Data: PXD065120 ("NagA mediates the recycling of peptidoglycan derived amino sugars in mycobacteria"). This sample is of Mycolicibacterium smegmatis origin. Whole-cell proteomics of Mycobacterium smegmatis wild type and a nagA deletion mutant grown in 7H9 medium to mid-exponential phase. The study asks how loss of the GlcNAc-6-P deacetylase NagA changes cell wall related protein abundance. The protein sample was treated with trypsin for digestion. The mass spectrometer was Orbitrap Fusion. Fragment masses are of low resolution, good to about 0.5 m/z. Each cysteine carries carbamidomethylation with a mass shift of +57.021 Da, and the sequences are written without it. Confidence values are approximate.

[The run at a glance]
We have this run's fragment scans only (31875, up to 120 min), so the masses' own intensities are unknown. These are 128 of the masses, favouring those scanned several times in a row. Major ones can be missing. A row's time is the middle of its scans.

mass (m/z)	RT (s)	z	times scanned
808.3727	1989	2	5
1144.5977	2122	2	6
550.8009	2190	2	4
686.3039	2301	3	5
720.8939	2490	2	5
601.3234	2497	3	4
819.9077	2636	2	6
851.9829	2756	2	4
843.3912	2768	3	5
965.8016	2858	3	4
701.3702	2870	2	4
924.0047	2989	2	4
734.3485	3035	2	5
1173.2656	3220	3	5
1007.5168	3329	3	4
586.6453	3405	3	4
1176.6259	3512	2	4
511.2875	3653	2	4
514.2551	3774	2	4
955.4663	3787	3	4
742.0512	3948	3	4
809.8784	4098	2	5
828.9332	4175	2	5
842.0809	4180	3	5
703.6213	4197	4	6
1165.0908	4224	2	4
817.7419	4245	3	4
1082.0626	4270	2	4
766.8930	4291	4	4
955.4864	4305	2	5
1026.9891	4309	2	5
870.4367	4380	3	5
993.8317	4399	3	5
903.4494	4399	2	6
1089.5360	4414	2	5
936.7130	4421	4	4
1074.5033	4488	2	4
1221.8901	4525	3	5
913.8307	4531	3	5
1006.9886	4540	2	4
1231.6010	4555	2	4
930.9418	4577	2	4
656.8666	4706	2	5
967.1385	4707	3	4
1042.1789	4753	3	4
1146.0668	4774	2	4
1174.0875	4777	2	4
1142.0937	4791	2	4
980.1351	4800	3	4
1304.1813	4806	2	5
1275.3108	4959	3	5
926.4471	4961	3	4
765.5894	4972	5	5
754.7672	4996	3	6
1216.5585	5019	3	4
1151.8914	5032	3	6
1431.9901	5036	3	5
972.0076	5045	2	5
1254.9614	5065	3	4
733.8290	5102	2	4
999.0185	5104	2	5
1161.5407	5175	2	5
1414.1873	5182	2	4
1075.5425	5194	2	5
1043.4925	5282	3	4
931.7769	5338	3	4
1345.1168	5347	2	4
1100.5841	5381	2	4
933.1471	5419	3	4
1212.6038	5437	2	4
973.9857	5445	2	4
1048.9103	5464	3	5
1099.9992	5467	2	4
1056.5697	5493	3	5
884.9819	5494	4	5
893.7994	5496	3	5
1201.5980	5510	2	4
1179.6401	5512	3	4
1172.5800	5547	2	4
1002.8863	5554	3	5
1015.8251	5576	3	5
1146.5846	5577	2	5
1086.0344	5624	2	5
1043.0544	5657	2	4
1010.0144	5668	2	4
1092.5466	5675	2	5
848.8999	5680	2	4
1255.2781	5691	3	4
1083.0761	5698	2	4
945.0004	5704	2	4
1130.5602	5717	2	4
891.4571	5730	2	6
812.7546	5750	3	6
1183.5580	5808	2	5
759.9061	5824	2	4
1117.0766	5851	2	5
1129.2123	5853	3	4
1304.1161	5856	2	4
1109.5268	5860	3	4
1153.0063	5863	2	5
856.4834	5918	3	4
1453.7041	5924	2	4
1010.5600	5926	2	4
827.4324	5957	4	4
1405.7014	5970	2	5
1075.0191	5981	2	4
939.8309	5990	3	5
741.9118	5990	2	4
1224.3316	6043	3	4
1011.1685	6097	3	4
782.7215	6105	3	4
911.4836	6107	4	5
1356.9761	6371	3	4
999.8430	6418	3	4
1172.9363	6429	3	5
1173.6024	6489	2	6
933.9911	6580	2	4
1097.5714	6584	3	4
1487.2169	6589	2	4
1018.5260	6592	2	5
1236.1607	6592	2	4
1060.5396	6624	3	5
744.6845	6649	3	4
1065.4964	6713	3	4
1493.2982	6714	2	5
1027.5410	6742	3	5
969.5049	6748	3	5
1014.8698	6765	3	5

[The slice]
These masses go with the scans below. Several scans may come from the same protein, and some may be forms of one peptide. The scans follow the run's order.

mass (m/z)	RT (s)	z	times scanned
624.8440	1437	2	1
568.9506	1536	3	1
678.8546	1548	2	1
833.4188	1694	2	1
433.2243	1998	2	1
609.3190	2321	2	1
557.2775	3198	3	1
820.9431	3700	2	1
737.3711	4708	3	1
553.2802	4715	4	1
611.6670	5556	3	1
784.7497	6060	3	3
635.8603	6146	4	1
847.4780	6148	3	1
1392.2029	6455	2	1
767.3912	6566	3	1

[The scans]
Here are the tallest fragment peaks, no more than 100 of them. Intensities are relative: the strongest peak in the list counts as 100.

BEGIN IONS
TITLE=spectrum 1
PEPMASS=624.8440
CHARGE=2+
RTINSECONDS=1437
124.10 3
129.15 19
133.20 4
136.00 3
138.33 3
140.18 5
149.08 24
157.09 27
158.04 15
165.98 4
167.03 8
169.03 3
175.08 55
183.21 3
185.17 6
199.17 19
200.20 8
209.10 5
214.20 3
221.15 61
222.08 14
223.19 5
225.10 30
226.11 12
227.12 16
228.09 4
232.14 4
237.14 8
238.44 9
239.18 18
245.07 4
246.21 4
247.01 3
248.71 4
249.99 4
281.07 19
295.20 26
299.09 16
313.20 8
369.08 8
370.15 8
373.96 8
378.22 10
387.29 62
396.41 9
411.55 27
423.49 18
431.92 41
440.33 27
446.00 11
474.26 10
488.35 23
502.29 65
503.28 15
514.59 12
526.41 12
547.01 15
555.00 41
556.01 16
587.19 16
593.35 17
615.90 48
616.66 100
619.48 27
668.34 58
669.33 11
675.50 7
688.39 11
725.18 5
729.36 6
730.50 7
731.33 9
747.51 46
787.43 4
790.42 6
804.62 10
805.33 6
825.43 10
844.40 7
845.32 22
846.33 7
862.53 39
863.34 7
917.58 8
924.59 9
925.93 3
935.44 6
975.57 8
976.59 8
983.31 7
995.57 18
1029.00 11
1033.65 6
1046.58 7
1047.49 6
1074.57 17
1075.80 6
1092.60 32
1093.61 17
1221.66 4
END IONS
Match: RPAVHADDLVR, 99%
Source protein: Glutamate 5-kinase (proB, A0R148)
Ion assignments: a1 = 129.15; y1-H2O = 157.09; y1 = 175.08; b2-NH3 = 237.14; y3 = 387.29; b8^2 = 431.92; b9^2 = 488.35; y4 = 502.29; y4+i = 503.28; y10^2 = 547.01; precursor-H2O^2 = 615.90; y6 = 688.39; b7-H2O = 729.36; b7-NH3 = 730.50; b7 = 747.51; y7 = 825.43; b8-H2O = 844.40; b8-NH3 = 845.32; b8-NH3+i = 846.33; b8 = 862.53; b8+i = 863.34; y8 = 924.59; b9 = 975.57; y9 = 995.57; a10 = 1046.58; b10 = 1074.57; y10 = 1092.60; y10+i = 1093.61

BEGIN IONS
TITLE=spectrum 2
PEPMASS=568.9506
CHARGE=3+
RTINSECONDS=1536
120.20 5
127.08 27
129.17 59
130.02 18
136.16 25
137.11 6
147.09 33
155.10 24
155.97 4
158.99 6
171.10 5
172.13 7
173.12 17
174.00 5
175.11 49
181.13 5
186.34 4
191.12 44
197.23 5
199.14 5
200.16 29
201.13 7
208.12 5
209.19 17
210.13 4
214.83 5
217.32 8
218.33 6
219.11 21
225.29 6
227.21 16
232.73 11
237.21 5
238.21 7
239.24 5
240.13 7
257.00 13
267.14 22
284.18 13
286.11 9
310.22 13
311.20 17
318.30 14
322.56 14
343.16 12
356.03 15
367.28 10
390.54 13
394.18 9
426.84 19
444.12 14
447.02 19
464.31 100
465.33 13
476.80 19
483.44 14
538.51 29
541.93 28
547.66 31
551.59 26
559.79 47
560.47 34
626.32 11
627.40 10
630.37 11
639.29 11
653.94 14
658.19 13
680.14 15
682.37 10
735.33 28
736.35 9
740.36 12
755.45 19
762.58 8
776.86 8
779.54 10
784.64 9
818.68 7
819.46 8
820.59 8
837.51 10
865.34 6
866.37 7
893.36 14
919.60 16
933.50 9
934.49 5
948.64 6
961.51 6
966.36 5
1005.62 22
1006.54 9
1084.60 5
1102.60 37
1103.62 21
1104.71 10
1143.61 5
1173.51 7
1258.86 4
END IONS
Match: M(ox)AQGAKPGEGGQLPGYK, 99%
Source protein: Ferredoxin-dependent glutamate synthase 1 (MSMEG_3225, A0QXA1)
Ion assignments: y1-H2O = 129.17; imm. Y = 136.16; y1 = 147.09; a2 = 191.12; b2 = 219.11; y4^2 = 232.73; y2 = 310.22; y3 = 367.28; y4 = 464.31; y4+i = 465.33; y14^2 = 680.14; b7-H2O = 682.37; y7 = 762.58; y16^2 = 779.54; y8 = 819.46; y9 = 948.64; y10 = 1005.62; y10+i = 1006.54; y11-H2O = 1084.60; y11 = 1102.60; y11+i = 1103.62

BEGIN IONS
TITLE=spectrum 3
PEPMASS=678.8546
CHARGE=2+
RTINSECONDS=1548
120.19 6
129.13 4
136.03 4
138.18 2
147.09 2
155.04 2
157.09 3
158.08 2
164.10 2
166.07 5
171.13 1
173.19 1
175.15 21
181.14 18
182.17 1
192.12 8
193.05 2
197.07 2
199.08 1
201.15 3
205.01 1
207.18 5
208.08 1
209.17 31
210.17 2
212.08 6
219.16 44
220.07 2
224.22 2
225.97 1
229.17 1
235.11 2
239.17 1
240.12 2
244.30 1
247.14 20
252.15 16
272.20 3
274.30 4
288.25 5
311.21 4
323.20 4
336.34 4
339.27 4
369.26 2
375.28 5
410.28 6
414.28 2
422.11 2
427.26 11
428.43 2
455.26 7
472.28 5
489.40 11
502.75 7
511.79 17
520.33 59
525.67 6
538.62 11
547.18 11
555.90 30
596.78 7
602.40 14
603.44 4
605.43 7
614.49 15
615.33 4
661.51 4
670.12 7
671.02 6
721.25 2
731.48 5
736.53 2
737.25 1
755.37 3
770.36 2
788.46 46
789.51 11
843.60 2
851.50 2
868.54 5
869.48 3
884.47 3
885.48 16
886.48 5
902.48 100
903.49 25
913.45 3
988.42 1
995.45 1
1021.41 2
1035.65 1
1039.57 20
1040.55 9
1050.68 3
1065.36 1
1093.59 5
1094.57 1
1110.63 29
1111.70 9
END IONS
Match: FVAHNGEINTVR, 99%
Source protein: Ferredoxin-dependent glutamate synthase 1 (MSMEG_3225, A0QXA1)
Ion assignments: y1-H2O = 157.09; y1 = 175.15; a2 = 219.16; b2 = 247.14; y2 = 274.30; y3 = 375.28; a4 = 427.26; b4 = 455.26; y4-NH3 = 472.28; y4 = 489.40; y9^2 = 520.33; y10^2 = 555.90; y5 = 602.40; y5+i = 603.44; y11^2 = 605.43; y6 = 731.48; b7 = 755.37; y7-H2O = 770.36; y7 = 788.46; y7+i = 789.51; b8-NH3 = 851.50; b8 = 868.54; b8+i = 869.48; y8-H2O = 884.47; y8-NH3 = 885.48; y8-NH3+i = 886.48; y8 = 902.48; y8+i = 903.49; y9 = 1039.57; y9+i = 1040.55; y10-NH3 = 1093.59; y10-NH3+i = 1094.57; y10 = 1110.63; y10+i = 1111.70

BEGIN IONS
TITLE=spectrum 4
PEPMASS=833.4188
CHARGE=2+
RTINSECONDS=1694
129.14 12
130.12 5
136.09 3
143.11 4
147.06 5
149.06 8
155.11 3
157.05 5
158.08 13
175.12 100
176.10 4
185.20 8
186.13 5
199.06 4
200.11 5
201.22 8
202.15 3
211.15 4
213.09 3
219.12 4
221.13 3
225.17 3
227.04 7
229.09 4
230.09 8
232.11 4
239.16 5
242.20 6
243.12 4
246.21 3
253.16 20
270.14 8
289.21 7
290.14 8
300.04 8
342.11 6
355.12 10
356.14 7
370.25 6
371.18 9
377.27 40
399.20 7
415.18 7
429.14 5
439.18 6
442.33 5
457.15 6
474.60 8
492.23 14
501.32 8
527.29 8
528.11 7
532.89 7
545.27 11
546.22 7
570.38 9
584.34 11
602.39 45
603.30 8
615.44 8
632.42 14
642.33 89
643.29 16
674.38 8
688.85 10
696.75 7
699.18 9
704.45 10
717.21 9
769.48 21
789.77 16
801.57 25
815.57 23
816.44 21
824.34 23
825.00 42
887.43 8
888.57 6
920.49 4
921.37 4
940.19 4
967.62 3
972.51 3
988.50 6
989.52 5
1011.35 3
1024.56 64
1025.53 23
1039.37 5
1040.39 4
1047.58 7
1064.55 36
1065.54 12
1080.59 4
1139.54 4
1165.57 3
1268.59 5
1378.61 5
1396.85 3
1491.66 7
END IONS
Match: LREQDHGLDQALDR, 99%
Source protein: Ferredoxin-dependent glutamate synthase 1 (MSMEG_3225, A0QXA1)
Ion assignments: y1-H2O = 157.05; y1-NH3 = 158.08; y1 = 175.12; a2 = 242.20; b2-NH3 = 253.16; b2 = 270.14; y2 = 290.14; a3 = 371.18; b3 = 399.20; b4 = 527.29; y10^2 = 570.38; y5-H2O = 584.34; y5 = 602.39; y5+i = 603.30; b11^2 = 632.42; b5 = 642.33; b5+i = 643.29; b12^2 = 688.85; y12^2 = 699.18; precursor-H2O^2 = 824.34; y8 = 887.43; y9 = 1024.56; y9+i = 1025.53; b9-NH3 = 1047.58; b9 = 1064.55; b9+i = 1065.54; y10 = 1139.54; y12-H2O = 1378.61; b13 = 1491.66

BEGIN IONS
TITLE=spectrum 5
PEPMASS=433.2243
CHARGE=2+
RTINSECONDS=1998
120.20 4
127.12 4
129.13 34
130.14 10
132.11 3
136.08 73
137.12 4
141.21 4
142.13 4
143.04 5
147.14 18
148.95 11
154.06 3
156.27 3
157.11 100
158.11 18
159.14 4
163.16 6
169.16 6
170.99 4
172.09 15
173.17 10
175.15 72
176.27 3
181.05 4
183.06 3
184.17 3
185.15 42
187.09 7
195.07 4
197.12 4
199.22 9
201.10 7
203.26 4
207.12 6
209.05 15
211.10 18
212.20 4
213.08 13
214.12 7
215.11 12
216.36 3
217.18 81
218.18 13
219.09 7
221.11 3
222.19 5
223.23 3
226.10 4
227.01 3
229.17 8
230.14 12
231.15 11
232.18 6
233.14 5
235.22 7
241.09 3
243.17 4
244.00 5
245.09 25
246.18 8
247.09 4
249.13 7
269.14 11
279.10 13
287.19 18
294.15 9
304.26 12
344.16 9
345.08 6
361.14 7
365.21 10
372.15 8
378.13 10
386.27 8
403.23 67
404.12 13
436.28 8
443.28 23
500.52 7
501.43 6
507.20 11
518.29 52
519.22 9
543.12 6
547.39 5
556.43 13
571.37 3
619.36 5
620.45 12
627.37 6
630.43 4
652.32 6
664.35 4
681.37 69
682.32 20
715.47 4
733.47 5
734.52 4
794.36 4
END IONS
Match: ALYDVER, 99%
Source protein: Ferredoxin-dependent glutamate synthase 1 (MSMEG_3225, A0QXA1)
Ion assignments: imm. Y = 136.08; a2 = 157.11; y1 = 175.15; b2 = 185.15; y2-NH3 = 287.19; y2 = 304.26; y3-NH3 = 386.27; y3 = 403.23; y3+i = 404.12; y4 = 518.29; y4+i = 519.22; y5-NH3 = 664.35; y5 = 681.37; y5+i = 682.32; y6 = 794.36

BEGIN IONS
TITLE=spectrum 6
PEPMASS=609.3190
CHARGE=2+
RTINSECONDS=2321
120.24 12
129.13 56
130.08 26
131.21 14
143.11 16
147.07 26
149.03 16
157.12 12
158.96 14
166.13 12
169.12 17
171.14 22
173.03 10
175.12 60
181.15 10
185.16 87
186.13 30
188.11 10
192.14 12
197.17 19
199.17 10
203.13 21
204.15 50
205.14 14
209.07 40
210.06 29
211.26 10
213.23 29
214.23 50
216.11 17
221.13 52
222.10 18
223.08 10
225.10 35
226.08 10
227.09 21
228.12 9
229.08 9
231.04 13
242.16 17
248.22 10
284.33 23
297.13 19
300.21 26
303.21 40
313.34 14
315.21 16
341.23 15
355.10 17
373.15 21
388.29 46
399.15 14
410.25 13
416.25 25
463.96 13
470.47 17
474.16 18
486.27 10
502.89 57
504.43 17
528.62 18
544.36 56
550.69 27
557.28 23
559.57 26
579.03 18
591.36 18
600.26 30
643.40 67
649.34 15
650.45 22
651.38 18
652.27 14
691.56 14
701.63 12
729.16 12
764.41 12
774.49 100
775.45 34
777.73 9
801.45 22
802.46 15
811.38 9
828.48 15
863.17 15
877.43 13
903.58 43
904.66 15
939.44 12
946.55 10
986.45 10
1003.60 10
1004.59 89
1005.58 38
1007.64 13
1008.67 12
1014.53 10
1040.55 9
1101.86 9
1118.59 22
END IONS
Match: VNTEMVQLQR, 99%
Source protein: Ferredoxin-dependent glutamate synthase 1 (MSMEG_3225, A0QXA1)
Ion assignments: y1-H2O = 157.12; y1 = 175.12; b2-NH3 = 197.17; b2 = 214.23; b3-H2O = 297.13; y2 = 303.21; b3 = 315.21; y3 or a4 = 416.25; y8^2 = 502.89; y4 = 544.36; b5-H2O = 557.28; precursor-H2O^2 = 600.26; y5 = 643.40; y6 = 774.49; y6+i = 775.45; y7 = 903.58; y7+i = 904.66; y8 = 1004.59; y8+i = 1005.58; y9 = 1118.59

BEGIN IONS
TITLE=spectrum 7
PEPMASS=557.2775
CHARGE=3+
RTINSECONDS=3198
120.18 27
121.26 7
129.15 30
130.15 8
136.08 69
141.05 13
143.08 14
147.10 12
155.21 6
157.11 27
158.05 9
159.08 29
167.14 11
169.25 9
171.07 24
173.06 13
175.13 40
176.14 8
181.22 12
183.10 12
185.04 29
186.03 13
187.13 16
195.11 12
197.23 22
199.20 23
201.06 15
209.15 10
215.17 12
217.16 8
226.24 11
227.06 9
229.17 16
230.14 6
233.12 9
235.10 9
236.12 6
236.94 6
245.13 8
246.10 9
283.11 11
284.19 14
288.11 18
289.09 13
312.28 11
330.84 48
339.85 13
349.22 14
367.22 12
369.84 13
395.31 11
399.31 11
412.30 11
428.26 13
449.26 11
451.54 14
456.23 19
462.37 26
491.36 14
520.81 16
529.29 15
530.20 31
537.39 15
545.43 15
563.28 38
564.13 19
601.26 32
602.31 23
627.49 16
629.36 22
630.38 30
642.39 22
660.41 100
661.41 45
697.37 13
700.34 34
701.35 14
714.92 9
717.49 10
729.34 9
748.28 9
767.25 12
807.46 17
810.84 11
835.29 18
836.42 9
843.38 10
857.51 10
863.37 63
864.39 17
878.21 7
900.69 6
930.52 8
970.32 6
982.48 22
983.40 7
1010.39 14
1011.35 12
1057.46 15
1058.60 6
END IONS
Match: AEREDVYFPTLSSR, 99%
Source protein: Ferredoxin-dependent glutamate synthase 1 (MSMEG_3225, A0QXA1)
Ion assignments: imm. F = 120.18; imm. Y = 136.08; y1-H2O = 157.11; a2 = 173.06; y1 = 175.13; b2-H2O = 183.10; b2 = 201.06; y2-NH3 = 245.13; y6^2 = 330.84; y3 = 349.22; y4 = 462.37; y5 = 563.28; y5+i = 564.13; b5 = 601.26; y6-H2O = 642.39; y6 = 660.41; b6 = 700.34; b6+i = 701.35; b13^2 = 748.28; y7 = 807.46; b7 = 863.37; b7+i = 864.39; b8 = 1010.39

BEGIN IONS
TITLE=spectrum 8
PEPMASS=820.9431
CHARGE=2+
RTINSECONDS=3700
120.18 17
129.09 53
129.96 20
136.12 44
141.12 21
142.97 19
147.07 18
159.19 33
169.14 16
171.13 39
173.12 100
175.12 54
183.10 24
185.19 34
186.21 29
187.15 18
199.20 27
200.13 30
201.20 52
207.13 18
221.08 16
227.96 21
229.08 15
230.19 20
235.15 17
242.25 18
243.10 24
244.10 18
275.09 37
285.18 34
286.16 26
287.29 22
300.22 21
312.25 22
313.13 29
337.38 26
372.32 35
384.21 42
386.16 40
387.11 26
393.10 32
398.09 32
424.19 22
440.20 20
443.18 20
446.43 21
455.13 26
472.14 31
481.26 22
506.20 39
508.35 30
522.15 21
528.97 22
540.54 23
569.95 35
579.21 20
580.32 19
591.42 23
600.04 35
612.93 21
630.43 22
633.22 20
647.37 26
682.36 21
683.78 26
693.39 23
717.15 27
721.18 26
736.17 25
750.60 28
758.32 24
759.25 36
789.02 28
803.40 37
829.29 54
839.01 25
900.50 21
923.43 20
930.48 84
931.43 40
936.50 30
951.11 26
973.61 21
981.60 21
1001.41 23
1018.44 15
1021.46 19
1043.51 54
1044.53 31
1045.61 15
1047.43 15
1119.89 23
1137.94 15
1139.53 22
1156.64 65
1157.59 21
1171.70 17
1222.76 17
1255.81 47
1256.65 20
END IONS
Match: TVGQVLLTAHDISMR, 99%
Source protein: Glutamate 5-kinase (proB, A0R148)
Ion assignments: a2 = 173.12; y1 = 175.12; b2-H2O = 183.10; b2 = 201.20; a3 = 230.19; b4 = 386.16; y3 = 393.10; y4 = 506.20; b7-H2O = 693.39; y6 = 758.32; y7 = 829.29; y8 = 930.48; y8+i = 931.43; y9 = 1043.51; y9+i = 1044.53; y10 = 1156.64; y10+i = 1157.59; y11 = 1255.81; y11+i = 1256.65

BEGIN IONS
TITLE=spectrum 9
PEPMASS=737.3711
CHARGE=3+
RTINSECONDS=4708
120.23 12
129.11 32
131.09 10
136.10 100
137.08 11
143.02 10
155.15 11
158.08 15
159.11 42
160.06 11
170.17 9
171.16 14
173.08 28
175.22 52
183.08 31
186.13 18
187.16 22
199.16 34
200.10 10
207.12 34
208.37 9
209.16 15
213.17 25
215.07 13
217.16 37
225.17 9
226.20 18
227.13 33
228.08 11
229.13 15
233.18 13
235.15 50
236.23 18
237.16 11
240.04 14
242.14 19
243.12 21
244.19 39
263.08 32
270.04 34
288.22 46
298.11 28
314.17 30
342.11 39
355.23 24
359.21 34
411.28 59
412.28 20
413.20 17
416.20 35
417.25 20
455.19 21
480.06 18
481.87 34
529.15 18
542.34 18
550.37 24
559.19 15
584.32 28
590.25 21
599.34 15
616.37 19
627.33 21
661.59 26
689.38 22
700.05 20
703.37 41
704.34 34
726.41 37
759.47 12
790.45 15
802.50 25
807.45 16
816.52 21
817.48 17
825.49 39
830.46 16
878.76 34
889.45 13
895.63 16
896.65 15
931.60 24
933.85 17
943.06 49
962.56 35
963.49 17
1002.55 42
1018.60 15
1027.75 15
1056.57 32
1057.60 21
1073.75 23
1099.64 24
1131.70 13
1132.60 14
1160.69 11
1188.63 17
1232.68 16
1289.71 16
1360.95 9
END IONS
Match: LDPEDLEWLHHVVTDHVR, 99%
Source protein: Ferredoxin-dependent glutamate synthase 1 (MSMEG_3225, A0QXA1)
Ion assignments: y1-NH3 = 158.08; imm. W = 159.11; y1 = 175.22; b2 = 229.13; a3 = 298.11; y5^2 = 314.17; y3 = 411.28; y3+i = 412.28; b4 = 455.19; y8^2 = 481.87; y9^2 = 550.37; y5 = 627.33; y11^2 = 700.05; y6 = 726.41; y7-H2O = 807.45; y7 = 825.49; y14^2 = 878.76; y15^2 = 943.06; y8 = 962.56; y8+i = 963.49; b17^2 = 1018.60; y9 = 1099.64

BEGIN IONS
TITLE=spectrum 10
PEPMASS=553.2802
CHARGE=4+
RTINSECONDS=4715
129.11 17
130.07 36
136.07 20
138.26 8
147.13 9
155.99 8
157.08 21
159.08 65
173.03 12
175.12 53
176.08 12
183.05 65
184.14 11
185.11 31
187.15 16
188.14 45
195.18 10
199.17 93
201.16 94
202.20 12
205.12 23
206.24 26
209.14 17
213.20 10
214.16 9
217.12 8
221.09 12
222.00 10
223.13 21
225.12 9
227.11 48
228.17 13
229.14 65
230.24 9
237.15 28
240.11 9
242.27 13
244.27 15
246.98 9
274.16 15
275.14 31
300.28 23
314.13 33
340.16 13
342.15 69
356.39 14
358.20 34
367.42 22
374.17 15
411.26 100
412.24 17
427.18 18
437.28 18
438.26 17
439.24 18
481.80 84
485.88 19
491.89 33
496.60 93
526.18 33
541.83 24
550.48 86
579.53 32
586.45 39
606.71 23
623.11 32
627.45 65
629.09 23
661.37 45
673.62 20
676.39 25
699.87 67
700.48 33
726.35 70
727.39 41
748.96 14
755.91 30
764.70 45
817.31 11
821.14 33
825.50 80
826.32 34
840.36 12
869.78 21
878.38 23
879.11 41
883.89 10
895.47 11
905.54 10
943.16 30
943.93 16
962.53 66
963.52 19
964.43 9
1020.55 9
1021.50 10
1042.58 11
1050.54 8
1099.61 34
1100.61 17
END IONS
Same neutral mass as scan 9, in a different charge state and at about the same time. Recurring here: scan 9's y7, y8, y8^2, y9, y9^2, y11^2, y14^2 and y15^2.
Match: LDPEDLEWLHHVVTDHVR, 99%
Source protein: Ferredoxin-dependent glutamate synthase 1 (MSMEG_3225, A0QXA1)
Ion assignments: y1-H2O = 157.08; imm. W = 159.08; y1 = 175.12; a2 = 201.16; y3^2 = 206.24; b2 = 229.14; y2 = 274.16; y3 = 411.26; y3+i = 412.24; a4 = 427.18; y8^2 = 481.80; y4 = 526.18; y9^2 = 550.48; y5 = 627.45; y16^3 = 661.37; y11^2 = 699.87; y6 = 726.35; y6+i = 727.39; y12^2 = 764.70; y13^2 = 821.14; y7 = 825.50; y7+i = 826.32; y14^2 = 878.38; y15^2 = 943.16; y8 = 962.53; y8+i = 963.52; y9 = 1099.61; y9+i = 1100.61

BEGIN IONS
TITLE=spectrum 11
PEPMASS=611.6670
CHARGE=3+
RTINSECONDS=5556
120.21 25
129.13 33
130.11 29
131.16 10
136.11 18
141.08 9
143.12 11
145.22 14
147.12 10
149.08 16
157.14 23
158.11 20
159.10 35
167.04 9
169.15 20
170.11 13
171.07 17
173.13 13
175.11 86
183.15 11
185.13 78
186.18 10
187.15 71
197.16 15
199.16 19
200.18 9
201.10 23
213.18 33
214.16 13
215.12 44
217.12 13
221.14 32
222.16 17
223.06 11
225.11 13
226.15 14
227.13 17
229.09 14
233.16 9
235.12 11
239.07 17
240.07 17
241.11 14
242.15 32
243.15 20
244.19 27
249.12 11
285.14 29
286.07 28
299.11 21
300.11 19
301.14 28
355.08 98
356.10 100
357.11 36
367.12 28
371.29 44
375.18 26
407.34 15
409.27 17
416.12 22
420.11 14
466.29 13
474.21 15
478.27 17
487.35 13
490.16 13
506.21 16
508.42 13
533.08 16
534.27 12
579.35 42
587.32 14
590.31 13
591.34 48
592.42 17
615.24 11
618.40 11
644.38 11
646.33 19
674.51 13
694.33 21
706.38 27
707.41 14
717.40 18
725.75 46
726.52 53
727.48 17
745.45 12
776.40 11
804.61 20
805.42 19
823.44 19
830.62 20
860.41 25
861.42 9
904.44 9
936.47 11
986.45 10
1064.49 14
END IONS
Match: TLIQLAEGALEDAHPVR, 99%
Source protein: Ferredoxin-dependent glutamate synthase 1 (MSMEG_3225, A0QXA1)
Ion assignments: y1-H2O = 157.14; y1 = 175.11; a2 = 187.15; b2-H2O = 197.16; b2 = 215.12; y3 = 371.29; y4 = 508.42; y10^2 = 533.08; y5 = 579.35; y6 = 694.33; y7 = 823.44; y8 = 936.47; y10 = 1064.49

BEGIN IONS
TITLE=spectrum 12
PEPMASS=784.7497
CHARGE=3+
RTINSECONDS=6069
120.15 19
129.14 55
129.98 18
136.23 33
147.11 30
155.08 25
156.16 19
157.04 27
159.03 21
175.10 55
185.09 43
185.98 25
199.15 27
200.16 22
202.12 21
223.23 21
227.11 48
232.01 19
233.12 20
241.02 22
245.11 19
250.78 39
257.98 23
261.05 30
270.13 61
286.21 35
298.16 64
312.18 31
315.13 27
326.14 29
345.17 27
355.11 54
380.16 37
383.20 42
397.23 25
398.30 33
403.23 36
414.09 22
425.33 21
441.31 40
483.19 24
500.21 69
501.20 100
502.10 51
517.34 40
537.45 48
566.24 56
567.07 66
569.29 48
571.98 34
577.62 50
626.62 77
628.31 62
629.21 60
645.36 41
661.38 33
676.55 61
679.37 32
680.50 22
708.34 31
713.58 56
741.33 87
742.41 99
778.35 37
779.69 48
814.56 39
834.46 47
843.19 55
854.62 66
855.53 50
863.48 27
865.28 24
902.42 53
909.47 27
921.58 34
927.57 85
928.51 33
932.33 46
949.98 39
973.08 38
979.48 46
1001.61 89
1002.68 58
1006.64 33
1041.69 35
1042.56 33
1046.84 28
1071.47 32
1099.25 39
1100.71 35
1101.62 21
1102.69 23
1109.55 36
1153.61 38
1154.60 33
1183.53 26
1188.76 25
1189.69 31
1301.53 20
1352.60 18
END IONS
Match: EGELHLFTPEVVFLLQHSTR, 99%
Source protein: Ferredoxin-dependent glutamate synthase 1 (MSMEG_3225, A0QXA1)
Ion assignments: imm. F = 120.15; y1-H2O = 157.04; a2 = 159.03; y1 = 175.10; y3-H2O = 345.17; b7^2 = 414.09; y4-NH3 = 483.19; y4 = 500.21; b5 = 566.24; b10^2 = 577.62; y5 = 628.31; b12^2 = 676.55; b6 = 679.37; y12^2 = 713.58; y6 = 741.33; y7 = 854.62; b8-H2O = 909.47; y8 = 1001.61; y8+i = 1002.68; y9 = 1100.71; y9+i = 1101.62; b10 = 1153.61; b10+i = 1154.60

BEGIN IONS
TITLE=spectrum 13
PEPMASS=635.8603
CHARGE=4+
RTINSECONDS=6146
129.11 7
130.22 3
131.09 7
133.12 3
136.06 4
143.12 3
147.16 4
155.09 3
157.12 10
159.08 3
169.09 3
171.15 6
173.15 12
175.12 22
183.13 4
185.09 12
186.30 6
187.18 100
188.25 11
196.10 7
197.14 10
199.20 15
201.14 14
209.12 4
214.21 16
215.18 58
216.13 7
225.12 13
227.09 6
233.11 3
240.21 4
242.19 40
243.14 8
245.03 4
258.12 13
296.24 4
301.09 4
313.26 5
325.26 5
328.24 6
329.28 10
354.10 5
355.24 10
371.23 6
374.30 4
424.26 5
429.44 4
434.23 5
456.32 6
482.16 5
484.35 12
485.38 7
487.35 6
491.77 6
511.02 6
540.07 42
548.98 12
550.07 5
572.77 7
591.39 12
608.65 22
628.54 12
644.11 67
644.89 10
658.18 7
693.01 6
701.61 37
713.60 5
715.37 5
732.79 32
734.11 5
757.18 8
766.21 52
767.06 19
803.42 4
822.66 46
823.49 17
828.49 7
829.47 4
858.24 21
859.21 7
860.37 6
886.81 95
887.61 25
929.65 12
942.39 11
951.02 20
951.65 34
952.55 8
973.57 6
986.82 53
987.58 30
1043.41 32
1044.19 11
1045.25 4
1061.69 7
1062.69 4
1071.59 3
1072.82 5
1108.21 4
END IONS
Against scan 11, this peptide measures about 707.43 Da heavier. Shared peaks include that scan's b2, y1 and y3. Moved by the same mass, divided by the ion's charge: that scan's y10^2 to 886.81 (y16^2 here).
Match: TLIQLAEGALEDAHPVRLELPVR, 99%
Source protein: Ferredoxin-dependent glutamate synthase 1 (MSMEG_3225, A0QXA1)
Ion assignments: y1-H2O = 157.12; y1 = 175.12; a2 = 187.18; b2-H2O = 197.14; b2 = 215.18; b3 = 328.24; y3 = 371.23; b4 = 456.32; y4 = 484.35; y9^2 = 540.07; y14^3 = 548.98; y16^3 = 591.39; y10^2 = 608.65; y11^2 = 644.11; y12^2 = 701.61; y13^2 = 766.21; y14^2 = 822.66; y15^2 = 858.24; y16^2 = 886.81; y17^2 = 951.02; y18^2 = 986.82; y19^2 = 1043.41

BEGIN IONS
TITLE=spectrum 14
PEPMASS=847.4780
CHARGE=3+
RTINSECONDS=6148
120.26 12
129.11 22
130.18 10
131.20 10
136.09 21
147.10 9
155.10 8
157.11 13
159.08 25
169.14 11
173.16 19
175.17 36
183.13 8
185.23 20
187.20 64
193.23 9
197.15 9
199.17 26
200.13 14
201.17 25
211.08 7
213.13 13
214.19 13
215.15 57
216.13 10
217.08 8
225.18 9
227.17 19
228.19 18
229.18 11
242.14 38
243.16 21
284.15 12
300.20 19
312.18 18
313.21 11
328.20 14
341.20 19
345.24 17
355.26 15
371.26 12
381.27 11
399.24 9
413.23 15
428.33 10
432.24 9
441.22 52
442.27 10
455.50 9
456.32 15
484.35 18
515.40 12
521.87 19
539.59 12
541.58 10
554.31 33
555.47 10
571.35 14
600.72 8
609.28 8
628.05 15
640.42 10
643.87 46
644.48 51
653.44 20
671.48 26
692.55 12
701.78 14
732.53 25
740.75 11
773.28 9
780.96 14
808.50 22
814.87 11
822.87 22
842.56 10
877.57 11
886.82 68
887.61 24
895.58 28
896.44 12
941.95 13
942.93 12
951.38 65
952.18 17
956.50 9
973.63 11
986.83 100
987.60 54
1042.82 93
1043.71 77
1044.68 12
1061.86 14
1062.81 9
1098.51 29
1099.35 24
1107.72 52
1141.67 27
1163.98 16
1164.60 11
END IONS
The same neutral mass as scan 13, at another charge and at about the same time. Recurring here: scan 13's b4, y1, y3, y4, y11^2, y16^2, y17^2 and y18^2.
Match: TLIQLAEGALEDAHPVRLELPVR, 99%
Source protein: Ferredoxin-dependent glutamate synthase 1 (MSMEG_3225, A0QXA1)
Ion assignments: y1-H2O = 157.11; y1 = 175.17; a2 = 187.20; b2-H2O = 197.15; b2 = 215.15; a3 = 300.20; b3 = 328.20; y3 = 371.26; b4 = 456.32; y4 = 484.35; b12^2 = 628.05; b6 = 640.42; y11^2 = 643.87; y16^2 = 886.82; y17^2 = 951.38; y18^2 = 986.83; y19^2 = 1042.82; y21^2 = 1163.98

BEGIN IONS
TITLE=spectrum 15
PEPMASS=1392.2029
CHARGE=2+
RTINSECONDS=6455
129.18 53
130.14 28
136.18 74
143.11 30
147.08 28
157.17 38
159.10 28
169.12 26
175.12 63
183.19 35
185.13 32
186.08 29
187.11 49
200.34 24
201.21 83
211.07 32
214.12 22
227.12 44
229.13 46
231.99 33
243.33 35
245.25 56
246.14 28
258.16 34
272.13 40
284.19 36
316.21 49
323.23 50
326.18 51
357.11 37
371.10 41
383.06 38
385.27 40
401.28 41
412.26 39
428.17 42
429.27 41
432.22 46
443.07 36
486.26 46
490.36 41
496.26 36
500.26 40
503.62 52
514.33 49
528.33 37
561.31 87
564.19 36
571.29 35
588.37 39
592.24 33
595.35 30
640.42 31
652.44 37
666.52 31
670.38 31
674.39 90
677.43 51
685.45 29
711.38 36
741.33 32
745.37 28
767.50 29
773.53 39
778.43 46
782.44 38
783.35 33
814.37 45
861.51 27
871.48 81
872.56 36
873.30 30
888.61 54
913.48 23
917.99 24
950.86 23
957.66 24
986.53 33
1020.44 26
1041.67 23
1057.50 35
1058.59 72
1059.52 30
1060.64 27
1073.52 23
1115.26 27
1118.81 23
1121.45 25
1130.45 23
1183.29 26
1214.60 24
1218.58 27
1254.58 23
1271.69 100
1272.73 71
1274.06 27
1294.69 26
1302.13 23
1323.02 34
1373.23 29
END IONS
Match: GVIDEYFTGTTSQLGGVGLDVLADEVK, 99%
Source protein: Ferredoxin-dependent glutamate synthase 1 (MSMEG_3225, A0QXA1)
Ion assignments: a2 = 129.18; imm. Y = 136.18; y1 = 147.08; b2 = 157.17; b4 = 385.27; y4 = 490.36; b5-H2O = 496.26; b5 = 514.33; y5 = 561.31; y6 = 674.39; b6 = 677.43; y7 = 773.53; y8 = 888.61; y10-NH3 = 1041.67; y10 = 1058.59; y10+i = 1059.52; y12 = 1214.60; b12-NH3 or y13-NH3 = 1254.58; y13 = 1271.69; y13+i = 1272.73

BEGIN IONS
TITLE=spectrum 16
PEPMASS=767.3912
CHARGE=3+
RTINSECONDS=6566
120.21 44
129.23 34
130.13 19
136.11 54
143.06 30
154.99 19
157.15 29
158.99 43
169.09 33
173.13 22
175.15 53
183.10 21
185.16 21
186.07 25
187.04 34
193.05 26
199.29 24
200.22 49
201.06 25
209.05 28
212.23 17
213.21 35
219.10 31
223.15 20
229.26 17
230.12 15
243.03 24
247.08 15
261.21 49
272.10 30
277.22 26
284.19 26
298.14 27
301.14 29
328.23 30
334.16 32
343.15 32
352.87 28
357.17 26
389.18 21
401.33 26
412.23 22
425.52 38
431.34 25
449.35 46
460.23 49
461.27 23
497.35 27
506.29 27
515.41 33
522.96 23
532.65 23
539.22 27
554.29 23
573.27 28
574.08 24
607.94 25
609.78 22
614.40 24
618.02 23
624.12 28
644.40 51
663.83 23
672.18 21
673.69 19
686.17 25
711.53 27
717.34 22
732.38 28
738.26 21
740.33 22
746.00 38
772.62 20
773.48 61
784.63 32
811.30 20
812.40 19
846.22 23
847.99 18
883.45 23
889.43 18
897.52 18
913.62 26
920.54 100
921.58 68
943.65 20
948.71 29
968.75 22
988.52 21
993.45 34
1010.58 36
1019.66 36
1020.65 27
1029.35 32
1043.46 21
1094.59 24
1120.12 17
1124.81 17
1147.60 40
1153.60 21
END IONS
Match: MGISTVASYTAAQVFEAIGLDR, 90%
Source protein: Ferredoxin-dependent glutamate synthase 1 (MSMEG_3225, A0QXA1)
Ion assignments: imm. F = 120.21; imm. Y = 136.11; y1-H2O = 157.15; y1 = 175.15; b3-H2O = 284.19; b4 = 389.18; y4 = 460.23; y5 = 573.27; y11^2 = 609.78; y6 = 644.40; y7 = 773.48; y8 = 920.54; y8+i = 921.58; y9 = 1019.66; y9+i = 1020.65; y10 = 1147.60; b12 = 1153.60

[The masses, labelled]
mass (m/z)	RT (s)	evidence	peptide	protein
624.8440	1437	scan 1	RPAVHADDLVR	proB
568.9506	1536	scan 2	M(ox)AQGAKPGEGGQLPGYK	Ferredoxin-dependent glutamate synthase 1 (A0QXA1)
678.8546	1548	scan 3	FVAHNGEINTVR	Ferredoxin-dependent glutamate synthase 1 (A0QXA1)
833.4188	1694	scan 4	LREQDHGLDQALDR	Ferredoxin-dependent glutamate synthase 1 (A0QXA1)
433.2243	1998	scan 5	ALYDVER	Ferredoxin-dependent glutamate synthase 1 (A0QXA1)
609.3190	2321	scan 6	VNTEMVQLQR	Ferredoxin-dependent glutamate synthase 1 (A0QXA1)
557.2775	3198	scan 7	AEREDVYFPTLSSR	Ferredoxin-dependent glutamate synthase 1 (A0QXA1)
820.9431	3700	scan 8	TVGQVLLTAHDISMR	proB
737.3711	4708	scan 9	LDPEDLEWLHHVVTDHVR	Ferredoxin-dependent glutamate synthase 1 (A0QXA1)
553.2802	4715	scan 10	LDPEDLEWLHHVVTDHVR	Ferredoxin-dependent glutamate synthase 1 (A0QXA1)
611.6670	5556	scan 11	TLIQLAEGALEDAHPVR	Ferredoxin-dependent glutamate synthase 1 (A0QXA1)
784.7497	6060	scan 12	EGELHLFTPEVVFLLQHSTR	Ferredoxin-dependent glutamate synthase 1 (A0QXA1)
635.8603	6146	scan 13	TLIQLAEGALEDAHPVRLELPVR	Ferredoxin-dependent glutamate synthase 1 (A0QXA1)
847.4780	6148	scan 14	TLIQLAEGALEDAHPVRLELPVR	Ferredoxin-dependent glutamate synthase 1 (A0QXA1)
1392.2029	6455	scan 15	GVIDEYFTGTTSQLGGVGLDVLADEVK	Ferredoxin-dependent glutamate synthase 1 (A0QXA1)
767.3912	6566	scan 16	MGISTVASYTAAQVFEAIGLDR	Ferredoxin-dependent glutamate synthase 1 (A0QXA1)

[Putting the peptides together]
- Scans 1 and 8: 2 peptides of Glutamate 5-kinase (proB, A0R148). These scans cover residues 104-118 and 359-369 of its 370 residues.
- Scans 2, 3, 4, 5, 6, 7, 9, 10, 11, 12, 13, 14, 15 and 16: 12 peptides of Ferredoxin-dependent glutamate synthase 1 (MSMEG_3225, A0QXA1). These scans cover residues 184-197, 249-260, 595-601, 735-783, 813-832, 960-976, 1233-1269 and 1435-1462 of its 1518 residues.